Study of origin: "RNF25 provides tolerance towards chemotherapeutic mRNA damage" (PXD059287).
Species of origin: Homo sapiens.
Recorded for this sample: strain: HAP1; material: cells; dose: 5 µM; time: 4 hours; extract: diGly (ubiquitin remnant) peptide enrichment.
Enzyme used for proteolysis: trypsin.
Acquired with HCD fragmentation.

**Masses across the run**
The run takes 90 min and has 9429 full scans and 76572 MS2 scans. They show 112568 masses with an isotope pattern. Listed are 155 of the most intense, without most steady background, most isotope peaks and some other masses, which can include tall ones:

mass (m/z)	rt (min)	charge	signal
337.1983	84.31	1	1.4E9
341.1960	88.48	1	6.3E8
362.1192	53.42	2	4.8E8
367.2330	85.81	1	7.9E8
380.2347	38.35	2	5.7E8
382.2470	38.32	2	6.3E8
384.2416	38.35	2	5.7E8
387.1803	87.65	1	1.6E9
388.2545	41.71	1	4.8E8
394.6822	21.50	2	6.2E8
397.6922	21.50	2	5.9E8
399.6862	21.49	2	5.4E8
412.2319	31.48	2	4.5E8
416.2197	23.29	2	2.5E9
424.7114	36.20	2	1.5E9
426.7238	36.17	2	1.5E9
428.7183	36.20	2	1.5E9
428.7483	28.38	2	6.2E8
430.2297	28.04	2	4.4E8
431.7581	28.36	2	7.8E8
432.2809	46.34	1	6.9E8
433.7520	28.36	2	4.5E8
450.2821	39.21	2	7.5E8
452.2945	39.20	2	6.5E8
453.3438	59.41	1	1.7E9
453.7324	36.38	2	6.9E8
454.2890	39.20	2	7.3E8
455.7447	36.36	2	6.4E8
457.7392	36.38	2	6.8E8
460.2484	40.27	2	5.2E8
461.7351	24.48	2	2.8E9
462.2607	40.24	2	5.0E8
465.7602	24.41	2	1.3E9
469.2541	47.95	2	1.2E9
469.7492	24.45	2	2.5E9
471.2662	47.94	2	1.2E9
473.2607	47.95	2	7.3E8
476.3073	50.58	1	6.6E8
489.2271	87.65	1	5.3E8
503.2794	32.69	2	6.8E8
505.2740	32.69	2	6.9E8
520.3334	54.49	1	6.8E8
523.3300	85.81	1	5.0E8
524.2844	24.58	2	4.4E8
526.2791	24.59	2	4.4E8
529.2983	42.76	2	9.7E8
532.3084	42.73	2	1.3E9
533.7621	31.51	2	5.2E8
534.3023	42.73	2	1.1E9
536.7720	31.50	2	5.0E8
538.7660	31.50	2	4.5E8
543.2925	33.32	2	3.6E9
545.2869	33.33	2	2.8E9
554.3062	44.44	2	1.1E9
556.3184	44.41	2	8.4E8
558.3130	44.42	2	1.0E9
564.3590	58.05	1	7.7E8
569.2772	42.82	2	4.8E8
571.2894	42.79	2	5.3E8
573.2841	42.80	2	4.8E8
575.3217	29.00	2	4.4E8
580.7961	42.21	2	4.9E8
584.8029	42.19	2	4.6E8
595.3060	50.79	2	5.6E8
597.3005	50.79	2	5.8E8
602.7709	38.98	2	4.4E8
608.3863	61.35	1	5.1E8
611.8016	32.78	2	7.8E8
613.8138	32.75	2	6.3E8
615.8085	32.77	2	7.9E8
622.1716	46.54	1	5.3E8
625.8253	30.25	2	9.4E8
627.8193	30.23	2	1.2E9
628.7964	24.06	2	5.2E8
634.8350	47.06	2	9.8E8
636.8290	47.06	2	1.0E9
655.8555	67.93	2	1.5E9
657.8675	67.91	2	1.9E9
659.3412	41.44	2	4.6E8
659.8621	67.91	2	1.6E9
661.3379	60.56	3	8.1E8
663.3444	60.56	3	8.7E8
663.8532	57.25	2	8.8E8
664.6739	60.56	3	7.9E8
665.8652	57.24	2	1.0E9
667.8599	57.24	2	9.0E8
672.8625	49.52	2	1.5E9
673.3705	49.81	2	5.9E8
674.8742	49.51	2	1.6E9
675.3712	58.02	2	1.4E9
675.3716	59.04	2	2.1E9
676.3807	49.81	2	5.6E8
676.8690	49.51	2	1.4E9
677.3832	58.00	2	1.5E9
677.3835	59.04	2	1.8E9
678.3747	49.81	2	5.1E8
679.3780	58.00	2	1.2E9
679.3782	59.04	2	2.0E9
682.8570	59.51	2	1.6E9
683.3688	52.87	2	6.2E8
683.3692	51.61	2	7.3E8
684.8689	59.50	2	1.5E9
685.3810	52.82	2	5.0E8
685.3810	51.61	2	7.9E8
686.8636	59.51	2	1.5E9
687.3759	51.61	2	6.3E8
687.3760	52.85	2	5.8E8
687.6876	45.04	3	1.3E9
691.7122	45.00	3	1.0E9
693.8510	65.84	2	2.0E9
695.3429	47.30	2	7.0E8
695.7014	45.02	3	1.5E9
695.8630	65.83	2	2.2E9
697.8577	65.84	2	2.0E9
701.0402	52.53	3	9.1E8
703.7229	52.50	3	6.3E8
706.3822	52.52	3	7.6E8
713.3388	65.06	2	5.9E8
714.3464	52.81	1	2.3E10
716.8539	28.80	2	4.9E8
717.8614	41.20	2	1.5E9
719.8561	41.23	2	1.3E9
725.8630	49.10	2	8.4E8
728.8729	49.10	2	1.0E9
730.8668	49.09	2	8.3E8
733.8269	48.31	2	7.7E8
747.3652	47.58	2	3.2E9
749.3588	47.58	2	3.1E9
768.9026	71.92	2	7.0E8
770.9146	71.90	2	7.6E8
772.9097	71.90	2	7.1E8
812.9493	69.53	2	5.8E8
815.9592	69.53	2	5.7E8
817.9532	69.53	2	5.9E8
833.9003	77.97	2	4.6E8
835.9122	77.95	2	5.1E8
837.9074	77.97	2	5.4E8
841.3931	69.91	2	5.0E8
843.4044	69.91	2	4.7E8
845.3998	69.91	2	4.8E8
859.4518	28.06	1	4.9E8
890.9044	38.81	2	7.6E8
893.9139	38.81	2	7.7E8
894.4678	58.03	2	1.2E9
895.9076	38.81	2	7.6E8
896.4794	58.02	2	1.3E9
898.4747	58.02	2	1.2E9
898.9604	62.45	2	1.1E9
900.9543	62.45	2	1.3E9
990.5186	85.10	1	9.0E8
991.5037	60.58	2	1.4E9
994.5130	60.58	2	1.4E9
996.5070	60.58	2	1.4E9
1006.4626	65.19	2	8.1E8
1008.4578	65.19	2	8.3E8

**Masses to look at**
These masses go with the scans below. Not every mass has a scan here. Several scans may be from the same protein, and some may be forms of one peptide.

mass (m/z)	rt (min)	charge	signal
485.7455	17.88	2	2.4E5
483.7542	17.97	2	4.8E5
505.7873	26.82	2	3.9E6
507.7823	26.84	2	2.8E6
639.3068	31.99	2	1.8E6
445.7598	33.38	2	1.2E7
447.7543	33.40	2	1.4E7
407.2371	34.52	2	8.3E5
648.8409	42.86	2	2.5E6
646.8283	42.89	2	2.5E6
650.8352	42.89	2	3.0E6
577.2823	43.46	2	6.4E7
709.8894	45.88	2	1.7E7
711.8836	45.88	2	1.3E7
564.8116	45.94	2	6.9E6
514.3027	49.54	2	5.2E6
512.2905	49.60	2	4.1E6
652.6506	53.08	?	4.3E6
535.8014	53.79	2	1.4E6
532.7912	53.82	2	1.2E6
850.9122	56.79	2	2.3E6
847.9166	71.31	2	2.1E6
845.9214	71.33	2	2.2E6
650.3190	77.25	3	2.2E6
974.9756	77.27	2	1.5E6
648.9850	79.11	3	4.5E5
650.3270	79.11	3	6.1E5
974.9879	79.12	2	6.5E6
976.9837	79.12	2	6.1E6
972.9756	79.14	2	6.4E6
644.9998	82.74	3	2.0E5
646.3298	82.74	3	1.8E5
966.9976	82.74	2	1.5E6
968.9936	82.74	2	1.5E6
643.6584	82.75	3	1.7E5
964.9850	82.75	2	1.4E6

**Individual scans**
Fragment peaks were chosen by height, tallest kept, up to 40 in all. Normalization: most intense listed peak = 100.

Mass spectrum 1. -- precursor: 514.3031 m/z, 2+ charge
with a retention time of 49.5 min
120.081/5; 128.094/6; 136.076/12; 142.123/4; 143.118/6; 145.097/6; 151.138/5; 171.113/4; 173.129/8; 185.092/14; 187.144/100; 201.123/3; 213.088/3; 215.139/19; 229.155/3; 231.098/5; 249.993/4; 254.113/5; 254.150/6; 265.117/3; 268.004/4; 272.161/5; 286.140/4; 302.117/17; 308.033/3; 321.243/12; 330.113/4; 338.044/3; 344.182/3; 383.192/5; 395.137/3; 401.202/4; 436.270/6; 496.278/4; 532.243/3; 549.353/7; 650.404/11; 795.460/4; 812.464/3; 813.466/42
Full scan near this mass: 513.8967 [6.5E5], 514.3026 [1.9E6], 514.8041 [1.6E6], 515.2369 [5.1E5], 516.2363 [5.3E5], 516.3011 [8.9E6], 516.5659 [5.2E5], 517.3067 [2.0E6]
Sequence: TIYTIDGLK(+4) [almost certain]
Source protein: Serine/threonine-protein kinase DCLK1 (DCLK1, O15075)
Interpreted peaks: 136.076 is immonium Y, 143.118 is internal-GL-CO, 151.138 is y1, 171.113 is internal-GL, 187.144 is a2, 215.139 is b2, 265.117 is internal-YT, 286.140 is internal-IDG, 321.243 is y3, 436.270 is y4, 549.353 is y5, 650.404 is y6, 795.460 is y7-H2O, 813.466 is y7

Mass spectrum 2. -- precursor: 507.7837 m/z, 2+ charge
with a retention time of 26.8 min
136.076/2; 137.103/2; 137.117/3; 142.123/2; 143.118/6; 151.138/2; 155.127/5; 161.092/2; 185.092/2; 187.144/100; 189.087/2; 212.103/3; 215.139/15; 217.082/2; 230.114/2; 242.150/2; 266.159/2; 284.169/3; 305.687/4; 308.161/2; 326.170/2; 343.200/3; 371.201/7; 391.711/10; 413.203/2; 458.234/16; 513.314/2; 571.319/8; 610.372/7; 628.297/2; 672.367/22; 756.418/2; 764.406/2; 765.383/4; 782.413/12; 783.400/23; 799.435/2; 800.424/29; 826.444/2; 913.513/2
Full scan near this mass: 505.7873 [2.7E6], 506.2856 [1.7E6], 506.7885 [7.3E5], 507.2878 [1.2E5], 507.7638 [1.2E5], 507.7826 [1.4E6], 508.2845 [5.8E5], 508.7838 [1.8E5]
Sequence: TLQTLSSEK(+8) [almost certain]
Source protein: Serine/threonine-protein kinase DCLK1 (DCLK1, O15075)
Interpreted peaks: 137.117 is y1-H2O, 155.127 is y1, 187.144 is a2, 189.087 is internal-SE-CO, 212.103 is internal-QT-H2O, 215.139 is b2, 217.082 is internal-SE, 230.114 is internal-QT, 242.150 is internal-LQ, 266.159 is y2-H2O, 284.169 is y2, 326.170 is b3-NH3, 343.200 is b3, 371.201 is y3, 391.711 is y7-H2O++, 458.234 is y4, 571.319 is y5, 672.367 is y6, 782.413 is y7-H2O, 783.400 is y7-NH3, 800.424 is y7, 913.513 is y8

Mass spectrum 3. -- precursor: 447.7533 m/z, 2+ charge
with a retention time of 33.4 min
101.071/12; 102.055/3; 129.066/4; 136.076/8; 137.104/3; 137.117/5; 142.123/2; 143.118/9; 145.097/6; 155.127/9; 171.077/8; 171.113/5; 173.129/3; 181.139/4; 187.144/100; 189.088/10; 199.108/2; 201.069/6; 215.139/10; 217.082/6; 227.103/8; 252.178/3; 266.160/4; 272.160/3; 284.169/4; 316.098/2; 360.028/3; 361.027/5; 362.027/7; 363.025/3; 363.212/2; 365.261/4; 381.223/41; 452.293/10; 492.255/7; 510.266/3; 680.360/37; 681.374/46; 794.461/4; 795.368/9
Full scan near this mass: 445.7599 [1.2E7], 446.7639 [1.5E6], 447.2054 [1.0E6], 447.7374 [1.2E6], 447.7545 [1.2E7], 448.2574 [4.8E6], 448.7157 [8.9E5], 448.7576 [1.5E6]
Sequence: TLGIEPEK(+8) [almost certain]
Source protein: THUMP domain-containing protein 1 (THUMPD1, Q9NXG2)
Interpreted peaks: 102.055 is immonium E, 137.117 is y1-H2O, 143.118 is internal-LG-CO, 155.127 is y1, 171.113 is internal-LG, 187.144 is a2, 199.108 is internal-EP-CO, 215.139 is b2, 227.103 is internal-EP, 266.160 is y2-H2O, 272.160 is b3, 284.169 is y2, 363.212 is y3-H2O, 381.223 is y3, 492.255 is y4-H2O, 510.266 is y4

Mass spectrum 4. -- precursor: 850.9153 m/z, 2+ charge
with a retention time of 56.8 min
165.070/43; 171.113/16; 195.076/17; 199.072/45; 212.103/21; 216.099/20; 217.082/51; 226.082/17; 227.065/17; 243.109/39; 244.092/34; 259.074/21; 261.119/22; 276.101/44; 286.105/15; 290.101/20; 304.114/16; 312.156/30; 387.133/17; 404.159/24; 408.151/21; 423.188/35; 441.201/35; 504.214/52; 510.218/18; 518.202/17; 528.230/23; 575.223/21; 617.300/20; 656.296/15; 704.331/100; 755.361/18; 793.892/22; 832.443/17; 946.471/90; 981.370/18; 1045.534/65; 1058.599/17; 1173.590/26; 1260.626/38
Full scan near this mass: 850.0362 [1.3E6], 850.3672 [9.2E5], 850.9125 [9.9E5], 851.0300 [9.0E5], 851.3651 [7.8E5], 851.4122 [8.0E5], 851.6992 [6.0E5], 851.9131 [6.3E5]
Sequence: [-17.0265]-QLSESQVK[+114.0429]SLC[+125.0477]EK [highly likely]
Source protein: Serine/threonine-protein phosphatase 2A catalytic subunit alpha isoform (PPP2CA, P67775)
Interpreted peaks: 199.072 is internal-SE-H2O, 216.099 is internal-SQ, 217.082 is internal-SE, 286.105 is internal-SES-H2O, 304.114 is internal-SES, 312.156 is b3, 423.188 is b4-H2O, 441.201 is b4, 504.214 is y3, 510.218 is b5-H2O, 528.230 is b5, 617.300 is y4, 656.296 is b6, 704.331 is y5, 755.361 is b7, 946.471 is y6, 1045.534 is y7, 1173.590 is y8, 1260.626 is y9

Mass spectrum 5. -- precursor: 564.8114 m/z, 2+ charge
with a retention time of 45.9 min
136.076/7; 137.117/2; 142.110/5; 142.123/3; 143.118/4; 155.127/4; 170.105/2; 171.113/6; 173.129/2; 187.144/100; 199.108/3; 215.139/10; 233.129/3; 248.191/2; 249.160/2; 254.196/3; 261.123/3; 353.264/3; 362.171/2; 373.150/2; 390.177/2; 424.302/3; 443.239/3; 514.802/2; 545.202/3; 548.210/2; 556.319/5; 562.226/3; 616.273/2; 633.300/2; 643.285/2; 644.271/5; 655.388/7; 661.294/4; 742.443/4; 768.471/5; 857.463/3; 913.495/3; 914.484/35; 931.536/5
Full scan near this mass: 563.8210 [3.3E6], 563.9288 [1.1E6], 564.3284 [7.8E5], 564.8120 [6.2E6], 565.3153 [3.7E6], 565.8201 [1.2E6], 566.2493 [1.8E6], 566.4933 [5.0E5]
Sequence: TIGDGNFAVVK(+8) [almost certain]
Source protein: Serine/threonine-protein kinase DCLK1 (DCLK1, O15075)
Interpreted peaks: 137.117 is y1-H2O, 143.118 is internal-IG-CO, 155.127 is y1, 171.113 is internal-IG, 187.144 is a2, 215.139 is b2, 254.196 is y2, 353.264 is y3, 390.177 is internal-GNFA, 424.302 is y4, 857.463 is y8, 914.484 is y9

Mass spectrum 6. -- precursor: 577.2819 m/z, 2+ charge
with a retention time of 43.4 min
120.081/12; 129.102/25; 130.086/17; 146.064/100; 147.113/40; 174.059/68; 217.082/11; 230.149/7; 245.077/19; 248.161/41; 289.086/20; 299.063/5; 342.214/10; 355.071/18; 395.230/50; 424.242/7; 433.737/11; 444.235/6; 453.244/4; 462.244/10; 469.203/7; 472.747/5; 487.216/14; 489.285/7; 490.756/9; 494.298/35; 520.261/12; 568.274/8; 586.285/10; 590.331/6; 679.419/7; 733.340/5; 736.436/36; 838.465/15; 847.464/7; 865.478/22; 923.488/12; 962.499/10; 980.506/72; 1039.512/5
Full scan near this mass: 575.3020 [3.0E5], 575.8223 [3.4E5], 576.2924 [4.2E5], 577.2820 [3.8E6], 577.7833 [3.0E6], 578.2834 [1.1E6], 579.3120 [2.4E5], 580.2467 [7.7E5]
Sequence: (ac)-MDEK(gg)VFTK [almost certain]
Source protein: Serine/threonine-protein phosphatase 2A catalytic subunit alpha isoform (PPP2CA, P67775)
Interpreted peaks: 120.081 is immonium F, 129.102 is y1-H2O, 130.086 is y1-NH3, 146.064 is a1, 147.113 is y1, 174.059 is b1, 217.082 is internal-DE-CO, 230.149 is y2-H2O, 245.077 is internal-DE, 248.161 is y2, 289.086 is b2, 342.214 is internal-K(gg)V, 395.230 is y3, 424.242 is y6-H2O++, 469.203 is internal-DEK(gg)-H2O, 487.216 is internal-DEK(gg), 489.285 is internal-K(gg)VF, 490.756 is y7++, 494.298 is y4, 568.274 is parent-H2O++, 586.285 is internal-DEK(gg)V, 590.331 is internal-K(gg)VFT, 736.436 is y5, 847.464 is y6-H2O, 865.478 is y6, 962.499 is y7-H2O, 980.506 is y7

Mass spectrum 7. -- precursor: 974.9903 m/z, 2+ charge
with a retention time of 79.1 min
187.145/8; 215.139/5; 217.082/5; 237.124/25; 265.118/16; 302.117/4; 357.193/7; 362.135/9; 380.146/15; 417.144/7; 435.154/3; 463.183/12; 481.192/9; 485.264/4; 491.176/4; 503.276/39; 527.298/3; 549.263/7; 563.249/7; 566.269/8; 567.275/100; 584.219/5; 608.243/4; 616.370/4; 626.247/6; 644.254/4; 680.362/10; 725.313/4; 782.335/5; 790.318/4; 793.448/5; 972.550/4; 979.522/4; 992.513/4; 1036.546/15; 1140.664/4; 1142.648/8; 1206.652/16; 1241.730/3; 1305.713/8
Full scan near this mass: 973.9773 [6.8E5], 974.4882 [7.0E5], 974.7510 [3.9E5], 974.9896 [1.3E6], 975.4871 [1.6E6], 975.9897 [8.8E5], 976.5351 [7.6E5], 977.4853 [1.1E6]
Sequence: TYDTYVGIGWLIPGM(ox)DK(+4) [highly likely]
Source protein: Peptidyl-prolyl cis-trans isomerase FKBP9 (FKBP9, O95302)
Interpreted peaks: 217.082 is internal-DT, 237.124 is a2, 265.118 is b2, 302.117 is internal-PGM(ox), 357.193 is internal-IGW, 362.135 is b3-H2O, 380.146 is b3, 417.144 is internal-PGM(ox)D, 463.183 is b4-H2O, 481.192 is b4, 503.276 is y5-CH4SO, 549.263 is y5-H2O, 567.275 is y5, 626.247 is b5-H2O, 644.254 is b5, 680.362 is y6, 725.313 is b6-H2O, 782.335 is b7-H2O, 793.448 is y7, 972.550 is y9-CH4SO, 979.522 is y8, 1036.546 is y9, 1142.648 is y11-CH4SO, 1206.652 is y11, 1305.713 is y12

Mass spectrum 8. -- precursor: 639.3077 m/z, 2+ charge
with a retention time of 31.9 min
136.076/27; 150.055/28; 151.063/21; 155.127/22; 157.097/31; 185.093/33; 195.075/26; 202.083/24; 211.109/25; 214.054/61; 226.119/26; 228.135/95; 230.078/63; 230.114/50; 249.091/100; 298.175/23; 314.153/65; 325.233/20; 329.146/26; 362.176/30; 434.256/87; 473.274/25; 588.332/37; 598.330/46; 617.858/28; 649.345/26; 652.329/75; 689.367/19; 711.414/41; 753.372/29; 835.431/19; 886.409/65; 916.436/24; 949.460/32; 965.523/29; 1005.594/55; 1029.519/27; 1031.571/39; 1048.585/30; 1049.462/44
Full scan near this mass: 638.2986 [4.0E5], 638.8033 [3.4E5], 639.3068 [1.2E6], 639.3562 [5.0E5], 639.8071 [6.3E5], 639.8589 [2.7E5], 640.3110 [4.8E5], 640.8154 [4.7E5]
Sequence: NDVNWSQPGEK(+4) [almost certain]
Source protein: Phosphatidylinositol-binding clathrin assembly protein (PICALM, Q13492)
Interpreted peaks: 202.083 is a2, 230.078 is b2, 329.146 is b3, 434.256 is y4, 649.345 is y6, 835.431 is y7, 949.460 is y8

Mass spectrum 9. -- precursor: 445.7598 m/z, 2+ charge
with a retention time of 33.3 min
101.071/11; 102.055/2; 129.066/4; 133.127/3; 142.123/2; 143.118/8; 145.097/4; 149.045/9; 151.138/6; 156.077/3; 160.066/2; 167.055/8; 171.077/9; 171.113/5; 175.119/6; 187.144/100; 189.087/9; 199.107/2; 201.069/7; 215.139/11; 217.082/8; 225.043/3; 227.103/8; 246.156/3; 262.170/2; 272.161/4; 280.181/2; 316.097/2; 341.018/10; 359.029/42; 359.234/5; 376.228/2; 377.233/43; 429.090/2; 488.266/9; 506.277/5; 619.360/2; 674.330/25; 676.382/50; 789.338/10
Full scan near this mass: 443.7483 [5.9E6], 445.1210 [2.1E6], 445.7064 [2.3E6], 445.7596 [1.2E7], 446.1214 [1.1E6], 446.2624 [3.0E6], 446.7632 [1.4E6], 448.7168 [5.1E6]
Against scan 3, this peptide measures about 3.99 Da lighter. The peaks in common include that scan's b2 and b3. Moved by the same mass: that scan's y1 to 151.138, y2 to 280.181, y3 to 377.233, y4 to 506.277.
Sequence: TLGIEPEK(+4) [almost certain]
Source protein: THUMP domain-containing protein 1 (THUMPD1, Q9NXG2)
Interpreted peaks: 102.055 is immonium E, 133.127 is y1-H2O, 143.118 is internal-LG-CO, 151.138 is y1, 171.113 is internal-LG, 187.144 is a2, 199.107 is internal-EP-CO, 215.139 is b2, 227.103 is internal-EP, 262.170 is y2-H2O, 272.161 is b3, 280.181 is y2, 377.233 is y3, 488.266 is y4-H2O, 506.277 is y4, 619.360 is y5, 676.382 is y6

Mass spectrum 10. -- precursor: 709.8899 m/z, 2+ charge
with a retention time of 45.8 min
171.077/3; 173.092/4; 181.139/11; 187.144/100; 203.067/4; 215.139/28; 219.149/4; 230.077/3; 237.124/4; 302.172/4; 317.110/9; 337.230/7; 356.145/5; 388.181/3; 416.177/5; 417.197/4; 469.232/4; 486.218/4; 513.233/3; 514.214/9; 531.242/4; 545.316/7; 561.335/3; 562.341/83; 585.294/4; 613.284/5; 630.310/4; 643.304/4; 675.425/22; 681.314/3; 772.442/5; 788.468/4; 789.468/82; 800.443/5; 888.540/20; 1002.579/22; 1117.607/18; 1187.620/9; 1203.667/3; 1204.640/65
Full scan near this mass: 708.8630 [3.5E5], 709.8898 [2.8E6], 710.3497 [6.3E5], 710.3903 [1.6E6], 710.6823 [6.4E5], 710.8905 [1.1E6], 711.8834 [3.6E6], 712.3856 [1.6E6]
Sequence: TLSDNVNLPQGVR(+6) [almost certain]
Source protein: Serine/threonine-protein kinase DCLK1 (DCLK1, O15075)
Interpreted peaks: 181.139 is y1, 187.144 is a2, 203.067 is internal-SD, 215.139 is b2, 230.077 is internal-DN, 302.172 is b3, 317.110 is internal-SDN, 337.230 is y3, 416.177 is internal-SDNV, 417.197 is b4, 513.233 is b5-H2O, 514.214 is b5-NH3, 531.242 is b5, 545.316 is y5-NH3, 562.341 is y5, 613.284 is b6-NH3, 630.310 is b6, 675.425 is y6, 772.442 is y7-NH3, 789.468 is y7, 888.540 is y8, 1002.579 is y9, 1117.607 is y10, 1187.620 is y11-NH3, 1204.640 is y11

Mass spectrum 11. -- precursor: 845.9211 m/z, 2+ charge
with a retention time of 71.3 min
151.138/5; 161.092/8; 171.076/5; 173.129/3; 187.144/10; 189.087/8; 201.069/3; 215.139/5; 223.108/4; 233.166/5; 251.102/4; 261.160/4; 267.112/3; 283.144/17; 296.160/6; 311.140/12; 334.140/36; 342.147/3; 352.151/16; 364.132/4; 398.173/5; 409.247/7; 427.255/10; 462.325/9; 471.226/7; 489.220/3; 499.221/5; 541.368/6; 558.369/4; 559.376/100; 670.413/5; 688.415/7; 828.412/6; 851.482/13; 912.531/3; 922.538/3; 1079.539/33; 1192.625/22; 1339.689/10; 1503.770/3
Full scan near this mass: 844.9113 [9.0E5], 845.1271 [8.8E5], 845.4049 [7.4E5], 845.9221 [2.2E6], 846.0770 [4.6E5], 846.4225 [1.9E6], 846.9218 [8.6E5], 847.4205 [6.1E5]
Sequence: TSYFLC[+125.0477]YEPPTIK[+4.0251] [highly likely]
Source protein: Glucose 1,6-bisphosphate synthase (PGM2L1, Q6PCE3)
Interpreted peaks: 151.138 is y1, 161.092 is a2, 171.076 is b2-H2O, 187.144 is internal-TI-CO, 189.087 is b2, 215.139 is internal-TI, 223.108 is internal-SY-CO, 233.166 is internal-FL-CO, 251.102 is internal-SY, 261.160 is internal-FL, 283.144 is internal-YF-CO, 296.160 is internal-PPT, 311.140 is internal-YF, 334.140 is b3-H2O, 342.147 is internal-LC[+125.0477], 352.151 is b3, 398.173 is internal-SYF, 409.247 is internal-PPTI, 462.325 is y4, 471.226 is a4, 489.220 is internal-FLC[+125.0477], 499.221 is b4, 541.368 is y5-H2O, 559.376 is y5, 670.413 is y6-H2O, 688.415 is y6, 851.482 is y7, 1079.539 is y8, 1192.625 is y9, 1339.689 is y10

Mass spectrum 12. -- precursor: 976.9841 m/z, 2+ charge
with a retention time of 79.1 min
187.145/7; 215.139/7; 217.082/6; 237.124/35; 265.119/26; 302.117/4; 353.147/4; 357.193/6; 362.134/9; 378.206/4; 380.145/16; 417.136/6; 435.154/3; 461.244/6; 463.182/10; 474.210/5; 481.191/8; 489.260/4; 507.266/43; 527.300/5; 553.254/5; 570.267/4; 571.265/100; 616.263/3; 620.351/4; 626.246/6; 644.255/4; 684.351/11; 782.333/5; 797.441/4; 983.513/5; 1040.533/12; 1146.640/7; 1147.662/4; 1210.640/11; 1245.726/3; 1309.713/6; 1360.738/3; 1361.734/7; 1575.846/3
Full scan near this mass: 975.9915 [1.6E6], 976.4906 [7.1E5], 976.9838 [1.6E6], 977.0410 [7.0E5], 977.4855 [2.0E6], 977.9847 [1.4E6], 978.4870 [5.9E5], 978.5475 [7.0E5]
Against scan 7, the neutral mass is about 3.99 Da heavier. Recurring here: that scan's b2, b3, b4 and b5. Shifted by that mass: scan 7's y5 to 571.265, y6 to 684.351, y7 to 797.441, y8 to 983.513, y9 to 1040.533.
Sequence: TYDTYVGIGWLIPGM(ox)DK(+8) [almost certain]
Source protein: Peptidyl-prolyl cis-trans isomerase FKBP9 (FKBP9, O95302)
Interpreted peaks: 217.082 is internal-DT, 237.124 is a2, 265.119 is b2, 302.117 is internal-PGM(ox), 357.193 is internal-IGW, 362.134 is b3-H2O, 380.145 is b3, 463.182 is b4-H2O, 474.210 is y4, 481.191 is b4, 507.266 is y5-CH4SO, 553.254 is y5-H2O, 571.265 is y5, 616.263 is a5, 620.351 is y6-CH4SO, 626.246 is b5-H2O, 644.255 is b5, 684.351 is y6, 782.333 is b7-H2O, 797.441 is y7, 983.513 is y8, 1040.533 is y9, 1146.640 is y11-CH4SO, 1210.640 is y11, 1309.713 is y12

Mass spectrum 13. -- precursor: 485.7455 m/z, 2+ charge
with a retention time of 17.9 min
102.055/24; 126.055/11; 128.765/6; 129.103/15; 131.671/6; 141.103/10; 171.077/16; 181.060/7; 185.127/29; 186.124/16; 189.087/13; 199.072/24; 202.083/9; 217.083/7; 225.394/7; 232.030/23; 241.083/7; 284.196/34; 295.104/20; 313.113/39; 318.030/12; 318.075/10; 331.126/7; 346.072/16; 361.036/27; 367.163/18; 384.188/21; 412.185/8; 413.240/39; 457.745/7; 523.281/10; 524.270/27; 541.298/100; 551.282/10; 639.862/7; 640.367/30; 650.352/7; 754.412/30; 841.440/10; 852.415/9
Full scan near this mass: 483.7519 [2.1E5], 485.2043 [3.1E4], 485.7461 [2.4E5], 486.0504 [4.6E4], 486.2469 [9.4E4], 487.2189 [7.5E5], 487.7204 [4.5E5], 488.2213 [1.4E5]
Sequence: ESNVQEVR(+10) [almost certain]
Source protein: Serine/threonine-protein phosphatase 2A catalytic subunit alpha isoform (PPP2CA, P67775) (or a close relative)
Interpreted peaks: 102.055 is a1, 185.127 is y1, 189.087 is a2, 199.072 is b2-H2O, 202.083 is internal-SN, 217.083 is b2, 284.196 is y2, 313.113 is b3-H2O, 331.126 is b3, 412.185 is b4-H2O, 413.240 is y3, 524.270 is y4-NH3, 541.298 is y4, 640.367 is y5, 754.412 is y6, 841.440 is y7

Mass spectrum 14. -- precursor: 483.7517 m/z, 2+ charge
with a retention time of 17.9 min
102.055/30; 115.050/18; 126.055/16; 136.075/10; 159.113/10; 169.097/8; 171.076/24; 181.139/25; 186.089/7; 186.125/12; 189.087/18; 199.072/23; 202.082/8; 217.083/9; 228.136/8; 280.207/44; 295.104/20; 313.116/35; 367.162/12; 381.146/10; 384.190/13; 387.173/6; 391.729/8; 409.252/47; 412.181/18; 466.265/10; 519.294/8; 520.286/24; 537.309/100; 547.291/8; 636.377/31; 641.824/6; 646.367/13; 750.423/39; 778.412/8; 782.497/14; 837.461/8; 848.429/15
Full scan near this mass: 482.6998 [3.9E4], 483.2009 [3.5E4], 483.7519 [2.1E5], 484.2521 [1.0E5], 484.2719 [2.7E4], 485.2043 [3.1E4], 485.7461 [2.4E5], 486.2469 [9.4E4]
Against scan 13, this peptide measures about 3.99 Da lighter. Recurring here: that scan's b2. Moved by the same mass: scan 13's y1 to 181.139, y2 to 280.207, y3 to 409.252, y4 to 537.309, y5 to 636.377.
Sequence: ESNVQEVR(+6) [almost certain]
Source protein: Serine/threonine-protein phosphatase 2A catalytic subunit alpha isoform (PPP2CA, P67775) (or a close relative)
Interpreted peaks: 102.055 is a1, 181.139 is y1, 189.087 is a2, 199.072 is b2-H2O, 202.082 is internal-SN, 217.083 is b2, 228.136 is internal-VQ, 280.207 is y2, 313.116 is b3-H2O, 409.252 is y3, 412.181 is b4-H2O, 519.294 is y4-H2O, 520.286 is y4-NH3, 537.309 is y4, 636.377 is y5, 750.423 is y6, 837.461 is y7

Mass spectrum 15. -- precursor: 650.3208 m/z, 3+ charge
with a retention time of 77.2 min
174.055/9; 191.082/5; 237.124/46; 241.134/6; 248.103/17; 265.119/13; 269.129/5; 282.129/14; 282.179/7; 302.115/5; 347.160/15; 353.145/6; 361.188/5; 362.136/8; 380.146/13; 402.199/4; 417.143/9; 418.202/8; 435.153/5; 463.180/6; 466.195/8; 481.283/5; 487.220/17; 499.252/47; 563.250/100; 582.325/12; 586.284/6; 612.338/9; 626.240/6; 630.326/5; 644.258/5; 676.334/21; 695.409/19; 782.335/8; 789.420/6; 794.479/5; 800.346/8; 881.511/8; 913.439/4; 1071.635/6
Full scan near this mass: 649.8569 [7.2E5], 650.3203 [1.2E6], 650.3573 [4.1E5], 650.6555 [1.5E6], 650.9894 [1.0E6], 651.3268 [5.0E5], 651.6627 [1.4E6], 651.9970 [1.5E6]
Same neutral mass as scan 7, at another charge, but 2 min earlier. A modification may sit on another residue here, which would move the fragments between the two sites. Shared peaks include that scan's b2, b3 and b5.
Sequence: TYDTYVGIGW(kyn)LIPGM(ox)DK [highly likely]
Source protein: Peptidyl-prolyl cis-trans isomerase FKBP9 (FKBP9, O95302)
Interpreted peaks: 237.124 is a2, 248.103 is internal-GW(kyn), 265.119 is b2, 282.129 is y5++, 302.115 is internal-PGM(ox), 361.188 is internal-IGW(kyn), 362.136 is b3-H2O, 380.146 is b3, 402.199 is y4-CH4SO, 417.143 is internal-PGM(ox)D, 463.180 is b4-H2O, 466.195 is y4, 499.252 is y5-CH4SO, 563.250 is y5, 612.338 is y6-CH4SO, 626.240 is b5-H2O, 644.258 is b5, 676.334 is y6, 782.335 is b7-H2O, 789.420 is y7, 800.346 is b7, 913.439 is b8

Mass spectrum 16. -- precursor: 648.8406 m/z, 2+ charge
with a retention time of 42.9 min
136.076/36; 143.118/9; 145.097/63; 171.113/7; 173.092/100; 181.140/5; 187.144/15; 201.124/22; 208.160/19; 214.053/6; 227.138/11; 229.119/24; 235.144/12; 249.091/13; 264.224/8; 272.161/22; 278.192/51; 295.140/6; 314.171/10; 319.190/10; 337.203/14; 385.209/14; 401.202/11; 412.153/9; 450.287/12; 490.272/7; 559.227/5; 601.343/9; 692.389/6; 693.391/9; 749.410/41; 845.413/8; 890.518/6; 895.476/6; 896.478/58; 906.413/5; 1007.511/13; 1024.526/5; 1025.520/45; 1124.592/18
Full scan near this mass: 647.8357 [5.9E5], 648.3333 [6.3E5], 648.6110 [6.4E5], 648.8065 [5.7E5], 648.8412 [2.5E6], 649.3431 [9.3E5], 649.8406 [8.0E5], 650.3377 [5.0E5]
Sequence: TAVEFGNQLEGK(+4) [almost certain]
Source protein: Protein ZNF767 (ZNF767P, Q75MW2) (or a close relative)
Interpreted peaks: 143.118 is internal-AV-CO, 145.097 is a2, 171.113 is internal-AV, 173.092 is b2, 201.124 is internal-VE-CO, 208.160 is y2, 229.119 is internal-VE, 272.161 is b3, 319.190 is y3-H2O, 337.203 is y3, 401.202 is b4, 450.287 is y4, 692.389 is y6, 749.410 is y7, 896.478 is y8, 1007.511 is y9-H2O, 1025.520 is y9, 1124.592 is y10

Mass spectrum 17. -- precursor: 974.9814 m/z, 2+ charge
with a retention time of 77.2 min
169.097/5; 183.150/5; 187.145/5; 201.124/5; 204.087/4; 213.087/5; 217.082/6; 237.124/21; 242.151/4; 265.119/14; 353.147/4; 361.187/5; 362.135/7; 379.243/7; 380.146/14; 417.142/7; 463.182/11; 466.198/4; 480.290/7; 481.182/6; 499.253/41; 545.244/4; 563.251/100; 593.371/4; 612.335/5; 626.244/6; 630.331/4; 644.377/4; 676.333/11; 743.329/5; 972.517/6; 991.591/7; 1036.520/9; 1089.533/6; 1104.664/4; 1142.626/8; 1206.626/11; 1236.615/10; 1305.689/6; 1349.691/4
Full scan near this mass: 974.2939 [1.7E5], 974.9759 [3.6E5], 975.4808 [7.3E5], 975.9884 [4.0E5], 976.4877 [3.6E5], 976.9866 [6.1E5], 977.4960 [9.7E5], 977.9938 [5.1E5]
Same neutral mass as scan 15, in a different charge state and at about the same time. The peaks in common include scan 15's b2, b3, y4, y5 and y6.
Sequence: TYDTYVGIGW(kyn)LIPGM(ox)DK [highly likely]
Source protein: Peptidyl-prolyl cis-trans isomerase FKBP9 (FKBP9, O95302)
Interpreted peaks: 217.082 is internal-DT, 237.124 is a2, 265.119 is b2, 361.187 is internal-IGW(kyn), 362.135 is b3-H2O, 380.146 is b3, 463.182 is b4-H2O, 466.198 is y4, 499.253 is y5-CH4SO, 545.244 is y5-H2O, 563.251 is y5, 612.335 is y6-CH4SO, 626.244 is b5-H2O, 676.333 is y6, 743.329 is b6, 972.517 is y9-CH4SO, 1036.520 is y9, 1142.626 is y11-CH4SO, 1206.626 is y11, 1305.689 is y12

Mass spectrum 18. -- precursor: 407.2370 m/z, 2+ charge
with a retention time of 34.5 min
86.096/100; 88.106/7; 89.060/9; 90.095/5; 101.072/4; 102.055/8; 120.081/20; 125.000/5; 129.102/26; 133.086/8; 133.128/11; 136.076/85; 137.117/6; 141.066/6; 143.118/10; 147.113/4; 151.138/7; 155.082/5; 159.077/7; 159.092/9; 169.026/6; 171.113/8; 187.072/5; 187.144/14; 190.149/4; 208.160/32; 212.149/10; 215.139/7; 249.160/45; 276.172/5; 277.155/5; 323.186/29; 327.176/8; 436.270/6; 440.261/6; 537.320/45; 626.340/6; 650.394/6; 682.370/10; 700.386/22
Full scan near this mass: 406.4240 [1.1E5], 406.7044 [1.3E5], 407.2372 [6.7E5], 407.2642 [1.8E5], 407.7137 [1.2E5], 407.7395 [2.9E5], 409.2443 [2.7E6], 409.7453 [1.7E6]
Sequence: LYTLDGK(+4) [almost certain]
Source protein: Serine/threonine-protein kinase DCLK1 (DCLK1, O15075) (or a close relative)
Interpreted peaks: 86.096 is immonium L/I, 133.128 is y1-H2O, 136.076 is immonium Y, 151.138 is y1, 187.144 is internal-TL-CO, 190.149 is y2-H2O, 208.160 is y2, 215.139 is internal-TL, 249.160 is a2, 277.155 is b2, 323.186 is y3, 436.270 is y4, 537.320 is y5, 682.370 is y6-H2O, 700.386 is y6

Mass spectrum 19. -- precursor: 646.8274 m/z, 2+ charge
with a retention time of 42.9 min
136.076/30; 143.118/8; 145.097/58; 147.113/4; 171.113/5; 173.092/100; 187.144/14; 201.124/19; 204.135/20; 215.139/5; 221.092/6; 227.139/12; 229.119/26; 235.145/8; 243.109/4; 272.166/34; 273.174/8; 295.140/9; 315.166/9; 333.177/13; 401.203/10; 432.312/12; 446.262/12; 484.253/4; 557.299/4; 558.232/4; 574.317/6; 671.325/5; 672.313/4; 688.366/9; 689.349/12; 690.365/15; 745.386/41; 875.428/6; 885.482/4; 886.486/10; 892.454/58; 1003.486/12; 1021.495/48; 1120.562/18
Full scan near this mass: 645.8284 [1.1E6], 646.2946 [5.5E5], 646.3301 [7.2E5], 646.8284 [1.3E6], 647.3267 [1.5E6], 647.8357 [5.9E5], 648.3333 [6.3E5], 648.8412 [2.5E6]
Compared with scan 16, the neutral mass is about 4.03 Da lighter. Shared peaks include that scan's b2 and b4. Shifted by that mass: scan 16's y2 to 204.135, y3 to 333.177, y4 to 446.262, y6 to 688.366, y7 to 745.386.
Sequence: TAVEFGNQLEGK [almost certain]
Source protein: Protein ZNF767 (ZNF767P, Q75MW2) (or a close relative)
Interpreted peaks: 143.118 is internal-AV-CO, 145.097 is a2, 147.113 is y1, 171.113 is internal-AV, 173.092 is b2, 201.124 is internal-VE-CO, 204.135 is y2, 229.119 is internal-VE, 243.109 is internal-NQ, 315.166 is y3-H2O, 333.177 is y3, 401.203 is b4, 446.262 is y4, 557.299 is y5-NH3, 574.317 is y5, 688.366 is y6, 745.386 is y7, 875.428 is y8-NH3, 892.454 is y8, 1003.486 is y9-H2O, 1021.495 is y9, 1120.562 is y10

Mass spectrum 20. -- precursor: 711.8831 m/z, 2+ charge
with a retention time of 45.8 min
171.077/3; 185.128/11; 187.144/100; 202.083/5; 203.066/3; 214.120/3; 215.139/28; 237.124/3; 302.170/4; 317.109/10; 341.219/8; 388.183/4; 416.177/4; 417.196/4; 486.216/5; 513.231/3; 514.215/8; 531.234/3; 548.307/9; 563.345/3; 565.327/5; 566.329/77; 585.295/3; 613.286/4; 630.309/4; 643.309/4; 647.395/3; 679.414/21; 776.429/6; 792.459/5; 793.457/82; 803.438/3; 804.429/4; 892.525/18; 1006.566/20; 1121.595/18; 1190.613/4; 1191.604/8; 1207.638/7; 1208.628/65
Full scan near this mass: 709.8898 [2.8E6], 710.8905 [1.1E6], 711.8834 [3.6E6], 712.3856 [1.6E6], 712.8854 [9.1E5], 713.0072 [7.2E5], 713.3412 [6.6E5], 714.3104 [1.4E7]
Relative to scan 10, the neutral mass is about 3.99 Da heavier. Shared peaks include scan 10's b2, b3, b4 and b6. Moved by the same mass: scan 10's y1 to 185.128, y3 to 341.219, y5 to 566.329, y6 to 679.414, y7 to 793.457.
Sequence: TLSDNVNLPQGVR(+10) [almost certain]
Source protein: Serine/threonine-protein kinase DCLK1 (DCLK1, O15075)
Interpreted peaks: 185.128 is y1, 187.144 is a2, 203.066 is internal-SD, 214.120 is internal-NV, 215.139 is b2, 302.170 is b3, 317.109 is internal-SDN, 341.219 is y3, 416.177 is internal-SDNV, 417.196 is b4, 513.231 is b5-H2O, 514.215 is b5-NH3, 566.329 is y5, 613.286 is b6-NH3, 630.309 is b6, 679.414 is y6, 776.429 is y7-NH3, 793.457 is y7, 892.525 is y8, 1006.566 is y9, 1121.595 is y10, 1190.613 is y11-H2O, 1191.604 is y11-NH3, 1208.628 is y11

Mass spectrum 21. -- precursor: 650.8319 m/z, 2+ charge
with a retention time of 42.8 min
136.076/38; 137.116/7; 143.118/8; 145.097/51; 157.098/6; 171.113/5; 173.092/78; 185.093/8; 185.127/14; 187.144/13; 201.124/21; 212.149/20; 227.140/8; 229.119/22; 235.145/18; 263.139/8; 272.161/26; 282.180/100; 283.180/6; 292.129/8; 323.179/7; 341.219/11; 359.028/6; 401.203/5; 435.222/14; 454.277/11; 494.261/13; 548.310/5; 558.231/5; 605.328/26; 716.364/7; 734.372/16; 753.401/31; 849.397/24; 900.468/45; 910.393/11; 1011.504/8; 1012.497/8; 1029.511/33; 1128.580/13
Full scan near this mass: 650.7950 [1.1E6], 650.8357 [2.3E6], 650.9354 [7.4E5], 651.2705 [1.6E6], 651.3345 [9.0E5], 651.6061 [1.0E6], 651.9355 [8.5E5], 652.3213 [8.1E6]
Against scan 19, this peptide measures about 8.01 Da heavier. Shared peaks include that scan's b2 and b4. Moved by the same mass: that scan's y2 to 212.149, y4 to 454.277, y7 to 753.401, y8 to 900.468, y9 to 1029.511.
Sequence: TAVEFGNQLEGK(+8) [almost certain]
Source protein: Protein ZNF767 (ZNF767P, Q75MW2) (or a close relative)
Interpreted peaks: 137.116 is y1-H2O, 143.118 is internal-AV-CO, 145.097 is a2, 171.113 is internal-AV, 173.092 is b2, 201.124 is internal-VE-CO, 212.149 is y2, 229.119 is internal-VE, 272.161 is b3, 323.179 is y3-H2O, 401.203 is b4, 454.277 is y4, 753.401 is y7, 900.468 is y8, 1011.504 is y9-H2O, 1029.511 is y9, 1128.580 is y10

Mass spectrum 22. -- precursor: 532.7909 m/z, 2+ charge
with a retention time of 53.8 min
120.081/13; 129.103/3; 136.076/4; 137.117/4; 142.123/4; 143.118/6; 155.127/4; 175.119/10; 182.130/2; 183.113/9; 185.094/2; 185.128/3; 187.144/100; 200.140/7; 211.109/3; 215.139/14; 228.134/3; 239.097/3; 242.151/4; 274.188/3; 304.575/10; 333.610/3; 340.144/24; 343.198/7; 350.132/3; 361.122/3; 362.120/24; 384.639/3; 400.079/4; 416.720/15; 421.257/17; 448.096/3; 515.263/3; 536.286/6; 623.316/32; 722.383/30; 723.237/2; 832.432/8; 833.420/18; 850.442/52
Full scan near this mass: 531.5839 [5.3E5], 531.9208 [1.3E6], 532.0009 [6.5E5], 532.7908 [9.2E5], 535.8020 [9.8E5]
Sequence: TIQVSDFVR [almost certain]
Source protein: Peptidyl-prolyl cis-trans isomerase FKBP9 (FKBP9, O95302)
Interpreted peaks: 120.081 is immonium F, 175.119 is y1, 187.144 is a2, 200.140 is internal-QV-CO, 215.139 is b2, 228.134 is internal-QV, 242.151 is internal-IQ, 274.188 is y2, 343.198 is b3, 350.132 is internal-SDF, 416.720 is y7-H2O++, 421.257 is y3, 536.286 is y4, 623.316 is y5, 722.383 is y6, 832.432 is y7-H2O, 833.420 is y7-NH3, 850.442 is y7

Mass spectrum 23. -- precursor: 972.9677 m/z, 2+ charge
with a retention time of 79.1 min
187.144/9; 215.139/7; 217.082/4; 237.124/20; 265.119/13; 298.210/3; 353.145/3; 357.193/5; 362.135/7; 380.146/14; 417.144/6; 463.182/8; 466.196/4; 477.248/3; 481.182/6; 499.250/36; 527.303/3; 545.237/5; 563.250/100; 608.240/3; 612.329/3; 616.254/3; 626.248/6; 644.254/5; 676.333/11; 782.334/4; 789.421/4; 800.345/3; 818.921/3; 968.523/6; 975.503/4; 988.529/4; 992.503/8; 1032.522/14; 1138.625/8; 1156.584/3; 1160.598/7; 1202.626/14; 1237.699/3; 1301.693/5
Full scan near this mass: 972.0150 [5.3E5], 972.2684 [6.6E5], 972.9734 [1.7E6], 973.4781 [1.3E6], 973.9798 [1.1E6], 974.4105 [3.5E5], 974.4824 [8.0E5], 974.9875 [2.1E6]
Compared with scan 15, this peptide measures about 4.02 Da lighter. Recurring here: that scan's b2, b3, b5, b7, y4, y5, y6 and y7.
Sequence: TYDTYVGIGWLIPGM(ox)DK [highly likely]
Source protein: Peptidyl-prolyl cis-trans isomerase FKBP9 (FKBP9, O95302)
Interpreted peaks: 217.082 is internal-DT, 237.124 is a2, 265.119 is b2, 357.193 is internal-IGW, 362.135 is b3-H2O, 380.146 is b3, 417.144 is internal-PGM(ox)D, 463.182 is b4-H2O, 466.196 is y4, 499.250 is y5-CH4SO, 545.237 is y5-H2O, 563.250 is y5, 626.248 is b5-H2O, 644.254 is b5, 676.333 is y6, 782.334 is b7-H2O, 789.421 is y7, 800.345 is b7, 968.523 is y9-CH4SO, 975.503 is y8, 1032.522 is y9, 1138.625 is y11-CH4SO, 1202.626 is y11, 1237.699 is y12-CH4SO, 1301.693 is y12

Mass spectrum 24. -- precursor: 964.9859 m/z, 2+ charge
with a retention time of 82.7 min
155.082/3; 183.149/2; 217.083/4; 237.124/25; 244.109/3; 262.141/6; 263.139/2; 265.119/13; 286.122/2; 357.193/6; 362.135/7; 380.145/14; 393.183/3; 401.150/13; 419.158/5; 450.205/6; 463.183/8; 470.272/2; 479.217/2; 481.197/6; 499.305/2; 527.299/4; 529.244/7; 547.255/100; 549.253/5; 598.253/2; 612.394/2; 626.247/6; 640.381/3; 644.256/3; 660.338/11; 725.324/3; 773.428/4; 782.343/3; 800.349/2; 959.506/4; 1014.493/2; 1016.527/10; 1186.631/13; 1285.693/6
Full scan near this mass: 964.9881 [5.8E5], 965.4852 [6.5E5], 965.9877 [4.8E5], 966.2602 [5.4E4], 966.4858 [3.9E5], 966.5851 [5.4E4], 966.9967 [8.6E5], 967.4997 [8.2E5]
Relative to scan 23, the neutral mass is about 15.96 Da lighter. Recurring here: that scan's b2, b3, b5 and b7.
Sequence: TYDTYVGIGWLIPGMDK [highly likely]
Source protein: Peptidyl-prolyl cis-trans isomerase FKBP9 (FKBP9, O95302)
Interpreted peaks: 155.082 is internal-PG, 217.083 is internal-DT, 237.124 is a2, 244.109 is internal-GW, 262.141 is y2, 263.139 is internal-YV, 265.119 is b2, 286.122 is internal-PGM, 357.193 is internal-IGW, 362.135 is b3-H2O, 380.145 is b3, 393.183 is y3, 401.150 is internal-PGMD, 450.205 is y4, 463.183 is b4-H2O, 479.217 is internal-DTYV, 481.197 is b4, 529.244 is y5-H2O, 547.255 is y5, 626.247 is b5-H2O, 644.256 is b5, 660.338 is y6, 725.324 is b6-H2O, 773.428 is y7, 782.343 is b7-H2O, 800.349 is b7, 959.506 is y8, 1016.527 is y9, 1186.631 is y11, 1285.693 is y12

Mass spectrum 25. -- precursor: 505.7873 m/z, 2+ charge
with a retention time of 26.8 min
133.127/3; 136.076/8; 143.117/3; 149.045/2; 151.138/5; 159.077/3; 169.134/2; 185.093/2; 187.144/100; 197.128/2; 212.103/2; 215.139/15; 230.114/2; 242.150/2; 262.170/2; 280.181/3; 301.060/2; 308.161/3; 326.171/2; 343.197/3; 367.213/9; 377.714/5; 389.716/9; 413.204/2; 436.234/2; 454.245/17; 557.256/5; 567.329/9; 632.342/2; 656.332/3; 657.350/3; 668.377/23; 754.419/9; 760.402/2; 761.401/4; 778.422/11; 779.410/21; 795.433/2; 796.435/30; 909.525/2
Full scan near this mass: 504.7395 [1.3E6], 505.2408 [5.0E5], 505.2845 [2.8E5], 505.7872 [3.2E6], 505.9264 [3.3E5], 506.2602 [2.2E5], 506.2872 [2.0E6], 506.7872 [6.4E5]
Relative to scan 2, this peptide measures about 3.99 Da lighter. Shared peaks include scan 2's b2 and b3. Shifted by that mass: that scan's y1 to 151.138, y2 to 280.181, y3 to 367.213, y4 to 454.245, y5 to 567.329.
Sequence: TLQTLSSEK(+4) [almost certain]
Source protein: Serine/threonine-protein kinase DCLK1 (DCLK1, O15075)
Interpreted peaks: 133.127 is y1-H2O, 151.138 is y1, 187.144 is a2, 197.128 is b2-H2O, 212.103 is internal-QT-H2O, 215.139 is b2, 230.114 is internal-QT, 242.150 is internal-LQ, 262.170 is y2-H2O, 280.181 is y2, 326.171 is b3-NH3, 343.197 is b3, 367.213 is y3, 389.716 is y7-H2O++, 436.234 is y4-H2O, 454.245 is y4, 567.329 is y5, 668.377 is y6, 778.422 is y7-H2O, 779.410 is y7-NH3, 796.435 is y7, 909.525 is y8

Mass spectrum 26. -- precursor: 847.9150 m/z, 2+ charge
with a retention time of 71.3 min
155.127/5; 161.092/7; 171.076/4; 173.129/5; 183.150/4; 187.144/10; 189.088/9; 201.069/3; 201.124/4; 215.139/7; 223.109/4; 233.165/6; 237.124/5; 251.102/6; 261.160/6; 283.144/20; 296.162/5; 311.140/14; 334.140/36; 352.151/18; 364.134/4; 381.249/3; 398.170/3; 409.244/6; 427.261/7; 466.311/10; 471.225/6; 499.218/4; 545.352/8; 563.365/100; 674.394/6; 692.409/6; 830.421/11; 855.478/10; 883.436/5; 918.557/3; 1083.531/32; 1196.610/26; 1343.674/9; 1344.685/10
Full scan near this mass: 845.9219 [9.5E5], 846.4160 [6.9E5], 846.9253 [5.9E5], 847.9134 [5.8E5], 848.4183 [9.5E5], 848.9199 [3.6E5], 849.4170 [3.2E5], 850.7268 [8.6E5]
Compared with scan 11, the neutral mass is about 3.99 Da heavier. Shared peaks include scan 11's b2, b3 and b4. Moved by the same mass: that scan's y1 to 155.127, y4 to 466.311, y5 to 563.365, y6 to 692.409, y7 to 855.478.
Sequence: TSYFLC[+125.0477]YEPPTIK[+8.0142] [highly likely]
Source protein: Glucose 1,6-bisphosphate synthase (PGM2L1, Q6PCE3)
Interpreted peaks: 155.127 is y1, 161.092 is a2, 171.076 is b2-H2O, 187.144 is internal-TI-CO, 189.088 is b2, 215.139 is internal-TI, 223.109 is internal-SY-CO, 233.165 is internal-FL-CO, 251.102 is internal-SY, 261.160 is internal-FL, 283.144 is internal-YF-CO, 296.162 is internal-PPT, 311.140 is internal-YF, 334.140 is b3-H2O, 352.151 is b3, 398.170 is internal-SYF, 409.244 is internal-PPTI, 466.311 is y4, 471.225 is a4, 499.218 is b4, 545.352 is y5-H2O, 563.365 is y5, 674.394 is y6-H2O, 692.409 is y6, 855.478 is y7, 1083.531 is y8, 1196.610 is y9, 1343.674 is y10, 1344.685 is y10 iso1

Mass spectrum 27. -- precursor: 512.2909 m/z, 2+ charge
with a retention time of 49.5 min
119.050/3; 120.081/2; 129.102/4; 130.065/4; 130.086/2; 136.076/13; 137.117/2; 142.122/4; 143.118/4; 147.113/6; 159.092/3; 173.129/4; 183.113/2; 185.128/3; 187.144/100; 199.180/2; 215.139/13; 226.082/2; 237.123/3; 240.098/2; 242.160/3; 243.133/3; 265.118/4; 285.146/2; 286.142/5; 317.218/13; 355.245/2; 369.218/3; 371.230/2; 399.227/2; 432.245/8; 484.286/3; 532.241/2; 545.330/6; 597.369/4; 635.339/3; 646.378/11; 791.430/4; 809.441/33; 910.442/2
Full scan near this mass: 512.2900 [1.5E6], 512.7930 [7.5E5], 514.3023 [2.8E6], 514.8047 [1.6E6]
Compared with scan 1, the neutral mass is about 4.02 Da lighter. Recurring here: scan 1's b2. Shifted by that mass: scan 1's y1 to 147.113, y3 to 317.218, y4 to 432.245, y5 to 545.330, y6 to 646.378.
Sequence: TIYTIDGLK [almost certain]
Source protein: Serine/threonine-protein kinase DCLK1 (DCLK1, O15075)
Interpreted peaks: 129.102 is y1-H2O, 130.086 is y1-NH3, 136.076 is immonium Y, 147.113 is y1, 187.144 is a2, 215.139 is b2, 237.123 is internal-YT-CO, 265.118 is internal-YT, 286.142 is internal-IDG, 317.218 is y3, 399.227 is internal-IDGL, 432.245 is y4, 545.330 is y5, 646.378 is y6, 791.430 is y7-H2O, 809.441 is y7

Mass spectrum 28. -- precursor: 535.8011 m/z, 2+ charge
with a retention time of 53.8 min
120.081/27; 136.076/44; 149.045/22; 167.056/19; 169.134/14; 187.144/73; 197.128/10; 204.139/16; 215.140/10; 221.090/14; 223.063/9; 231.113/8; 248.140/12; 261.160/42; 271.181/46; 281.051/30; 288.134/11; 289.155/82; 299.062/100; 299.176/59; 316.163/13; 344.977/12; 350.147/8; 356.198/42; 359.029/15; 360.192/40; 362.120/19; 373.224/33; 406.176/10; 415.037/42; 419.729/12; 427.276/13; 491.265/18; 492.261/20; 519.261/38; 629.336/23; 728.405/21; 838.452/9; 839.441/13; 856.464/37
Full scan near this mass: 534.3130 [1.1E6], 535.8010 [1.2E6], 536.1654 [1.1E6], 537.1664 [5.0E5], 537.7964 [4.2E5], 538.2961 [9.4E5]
Relative to scan 22, this peptide measures about 6.02 Da heavier. The peaks in common include that scan's b2. Shifted by that mass: scan 22's y3 to 427.276, y5 to 629.336, y6 to 728.405, y7 to 856.464.
Sequence: TIQVSDFVR(+6) [almost certain]
Source protein: Peptidyl-prolyl cis-trans isomerase FKBP9 (FKBP9, O95302)
Interpreted peaks: 120.081 is immonium F, 187.144 is a2, 197.128 is b2-H2O, 215.140 is b2, 419.729 is y7-H2O++, 427.276 is y3, 629.336 is y5, 728.405 is y6, 838.452 is y7-H2O, 839.441 is y7-NH3, 856.464 is y7

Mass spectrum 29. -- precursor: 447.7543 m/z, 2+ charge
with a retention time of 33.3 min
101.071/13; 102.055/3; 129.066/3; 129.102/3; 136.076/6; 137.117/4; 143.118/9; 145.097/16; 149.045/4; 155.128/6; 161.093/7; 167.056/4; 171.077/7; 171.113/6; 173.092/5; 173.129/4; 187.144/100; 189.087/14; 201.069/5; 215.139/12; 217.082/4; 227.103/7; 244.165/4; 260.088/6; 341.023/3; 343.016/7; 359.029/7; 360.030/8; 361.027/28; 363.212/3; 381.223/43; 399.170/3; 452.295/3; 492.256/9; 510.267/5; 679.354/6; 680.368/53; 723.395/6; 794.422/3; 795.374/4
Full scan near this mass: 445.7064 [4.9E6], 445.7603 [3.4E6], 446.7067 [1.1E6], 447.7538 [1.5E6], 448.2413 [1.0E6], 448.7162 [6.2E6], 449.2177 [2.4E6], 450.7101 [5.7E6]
Same precursor as scan 3 and at about the same time. Recurring here: scan 3's b2, y1, y3 and y4.
Sequence: TLGIEPEK(+8) [almost certain]
Source protein: THUMP domain-containing protein 1 (THUMPD1, Q9NXG2)
Interpreted peaks: 102.055 is immonium E, 137.117 is y1-H2O, 143.118 is internal-LG-CO, 155.128 is y1, 171.113 is internal-LG, 187.144 is a2, 215.139 is b2, 227.103 is internal-EP, 244.165 is a3, 363.212 is y3-H2O, 381.223 is y3, 492.256 is y4-H2O, 510.267 is y4, 680.368 is y6

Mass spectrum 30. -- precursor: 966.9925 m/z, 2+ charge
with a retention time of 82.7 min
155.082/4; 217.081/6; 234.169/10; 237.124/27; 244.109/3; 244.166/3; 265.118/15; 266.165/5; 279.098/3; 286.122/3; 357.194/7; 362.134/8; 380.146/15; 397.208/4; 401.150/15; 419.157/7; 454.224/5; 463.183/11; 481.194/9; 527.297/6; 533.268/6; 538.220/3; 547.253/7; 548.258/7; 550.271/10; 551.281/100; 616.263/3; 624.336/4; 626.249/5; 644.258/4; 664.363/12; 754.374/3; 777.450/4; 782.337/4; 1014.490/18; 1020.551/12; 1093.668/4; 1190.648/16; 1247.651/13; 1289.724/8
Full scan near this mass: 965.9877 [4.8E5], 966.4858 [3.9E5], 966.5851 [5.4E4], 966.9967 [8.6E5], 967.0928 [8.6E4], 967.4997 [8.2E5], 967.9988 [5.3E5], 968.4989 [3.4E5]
Compared with scan 24, this peptide measures about 4.01 Da heavier. Recurring here: that scan's b2, b3, b4 and b5. Shifted by that mass: that scan's y4 to 454.224, y5 to 551.281, y6 to 664.363, y7 to 777.450, y9 to 1020.551.
Sequence: TYDTYVGIGWLIPGMDK(+4) [almost certain]
Source protein: Peptidyl-prolyl cis-trans isomerase FKBP9 (FKBP9, O95302)
Interpreted peaks: 155.082 is internal-PG, 217.081 is internal-DT, 237.124 is a2, 244.109 is internal-GW, 265.118 is b2, 266.165 is y2, 279.098 is internal-YD, 286.122 is internal-PGM, 357.194 is internal-IGW, 362.134 is b3-H2O, 380.146 is b3, 397.208 is y3, 401.150 is internal-PGMD, 454.224 is y4, 463.183 is b4-H2O, 481.194 is b4, 533.268 is y5-H2O, 551.281 is y5, 616.263 is a5, 626.249 is b5-H2O, 644.258 is b5, 664.363 is y6, 777.450 is y7, 782.337 is b7-H2O, 1020.551 is y9, 1190.648 is y11, 1289.724 is y12

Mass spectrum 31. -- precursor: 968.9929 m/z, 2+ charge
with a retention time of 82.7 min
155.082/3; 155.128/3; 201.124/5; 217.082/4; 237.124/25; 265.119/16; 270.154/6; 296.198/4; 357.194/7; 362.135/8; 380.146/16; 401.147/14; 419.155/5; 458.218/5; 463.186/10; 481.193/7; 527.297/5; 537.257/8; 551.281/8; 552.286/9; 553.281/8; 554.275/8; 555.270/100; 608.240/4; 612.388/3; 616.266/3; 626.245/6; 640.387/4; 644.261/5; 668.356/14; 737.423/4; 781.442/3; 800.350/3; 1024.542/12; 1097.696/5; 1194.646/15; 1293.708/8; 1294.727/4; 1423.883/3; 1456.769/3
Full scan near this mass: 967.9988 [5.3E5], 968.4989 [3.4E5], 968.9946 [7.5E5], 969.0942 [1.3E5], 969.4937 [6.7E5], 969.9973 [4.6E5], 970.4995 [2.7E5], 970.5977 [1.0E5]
Against scan 24, the neutral mass is about 8.01 Da heavier. Shared peaks include that scan's b2, b3, b4, b5 and b7. Moved by the same mass: that scan's y2 to 270.154, y4 to 458.218, y5 to 555.270, y6 to 668.356, y7 to 781.442.
Sequence: TYDTYVGIGWLIPGMDK(+8) [highly likely]
Source protein: Peptidyl-prolyl cis-trans isomerase FKBP9 (FKBP9, O95302)
Interpreted peaks: 155.082 is internal-PG, 155.128 is y1, 217.082 is internal-DT, 237.124 is a2, 265.119 is b2, 270.154 is y2, 357.194 is internal-IGW, 362.135 is b3-H2O, 380.146 is b3, 458.218 is y4, 463.186 is b4-H2O, 481.193 is b4, 537.257 is y5-H2O, 555.270 is y5, 616.266 is a5, 626.245 is b5-H2O, 644.261 is b5, 668.356 is y6, 781.442 is y7, 800.350 is b7, 1024.542 is y9, 1194.646 is y11, 1293.708 is y12, 1456.769 is y13

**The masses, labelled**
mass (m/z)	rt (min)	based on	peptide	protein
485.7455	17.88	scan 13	ESNVQEVR(+10)	PPP2CA (or a close relative)
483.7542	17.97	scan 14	ESNVQEVR(+6)	PPP2CA (or a close relative)
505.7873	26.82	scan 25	TLQTLSSEK(+4)	DCLK1
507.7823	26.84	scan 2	TLQTLSSEK(+8)	DCLK1
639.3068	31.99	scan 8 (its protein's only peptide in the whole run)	NDVNWSQPGEK(+4)	PICALM (rests on one peptide)
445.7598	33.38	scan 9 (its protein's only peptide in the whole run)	TLGIEPEK(+4)	THUMPD1 (rests on one peptide)
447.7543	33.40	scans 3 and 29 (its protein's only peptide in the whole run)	TLGIEPEK(+8)	THUMPD1 (rests on one peptide)
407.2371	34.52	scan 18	LYTLDGK(+4)	DCLK1 (or a close relative)
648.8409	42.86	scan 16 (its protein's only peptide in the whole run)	TAVEFGNQLEGK(+4)	ZNF767P (or a close relative) (rests on one peptide)
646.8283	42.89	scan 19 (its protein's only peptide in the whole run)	TAVEFGNQLEGK	ZNF767P (or a close relative) (rests on one peptide)
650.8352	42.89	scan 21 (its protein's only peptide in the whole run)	TAVEFGNQLEGK(+8)	ZNF767P (or a close relative) (rests on one peptide)
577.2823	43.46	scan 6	(ac)-MDEK(gg)VFTK	PPP2CA
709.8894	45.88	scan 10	TLSDNVNLPQGVR(+6)	DCLK1
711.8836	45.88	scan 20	TLSDNVNLPQGVR(+10)	DCLK1
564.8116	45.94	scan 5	TIGDGNFAVVK(+8)	DCLK1
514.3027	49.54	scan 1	TIYTIDGLK(+4)	DCLK1
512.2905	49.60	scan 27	TIYTIDGLK	DCLK1
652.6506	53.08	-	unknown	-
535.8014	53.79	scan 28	TIQVSDFVR(+6)	FKBP9
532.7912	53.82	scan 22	TIQVSDFVR	FKBP9
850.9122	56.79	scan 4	[-17.0265]-QLSESQVK[+114.0429]SLC[+125.0477]EK	PPP2CA
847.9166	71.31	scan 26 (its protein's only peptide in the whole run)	TSYFLC[+125.0477]YEPPTIK[+8.0142]	PGM2L1 (rests on one peptide)
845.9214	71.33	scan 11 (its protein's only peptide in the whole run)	TSYFLC[+125.0477]YEPPTIK[+4.0251]	PGM2L1 (rests on one peptide)
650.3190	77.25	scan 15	TYDTYVGIGW(kyn)LIPGM(ox)DK	FKBP9
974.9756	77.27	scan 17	TYDTYVGIGW(kyn)LIPGM(ox)DK	FKBP9
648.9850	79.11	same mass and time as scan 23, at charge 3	TYDTYVGIGWLIPGM(ox)DK	FKBP9
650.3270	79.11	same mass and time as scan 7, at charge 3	TYDTYVGIGWLIPGM(ox)DK(+4)	FKBP9
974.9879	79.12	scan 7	TYDTYVGIGWLIPGM(ox)DK(+4)	FKBP9
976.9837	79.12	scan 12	TYDTYVGIGWLIPGM(ox)DK(+8)	FKBP9
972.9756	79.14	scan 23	TYDTYVGIGWLIPGM(ox)DK	FKBP9
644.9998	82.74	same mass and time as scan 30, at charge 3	TYDTYVGIGWLIPGMDK(+4)	FKBP9
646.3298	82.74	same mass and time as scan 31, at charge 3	TYDTYVGIGWLIPGMDK(+8)	FKBP9
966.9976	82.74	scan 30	TYDTYVGIGWLIPGMDK(+4)	FKBP9
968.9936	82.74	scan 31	TYDTYVGIGWLIPGMDK(+8)	FKBP9
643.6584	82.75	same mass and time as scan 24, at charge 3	TYDTYVGIGWLIPGMDK	FKBP9
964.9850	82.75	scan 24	TYDTYVGIGWLIPGMDK	FKBP9

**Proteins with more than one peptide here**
- Scans 1, 2, 5, 10, 18, 20, 25 and 27: 5 peptides of Serine/threonine-protein kinase DCLK1 (DCLK1, O15075). These scans cover residues 46-54, 94-115, 234-240 and 395-405 of its 740 residues. 1 of the peptides could also come from a close relative.
- Scans 4, 6, 13 and 14: 3 peptides of Serine/threonine-protein phosphatase 2A catalytic subunit alpha isoform (PPP2CA, P67775). These scans cover residues 1-8, 22-34 and 42-49 of its 309 residues. 1 of the peptides could also come from a close relative.
- Scans 7, 12, 15, 17, 22, 23, 24, 28, 30 and 31: 2 peptides of Peptidyl-prolyl cis-trans isomerase FKBP9 (FKBP9, O95302). These scans cover residues 162-170 and 192-208 of its 570 residues.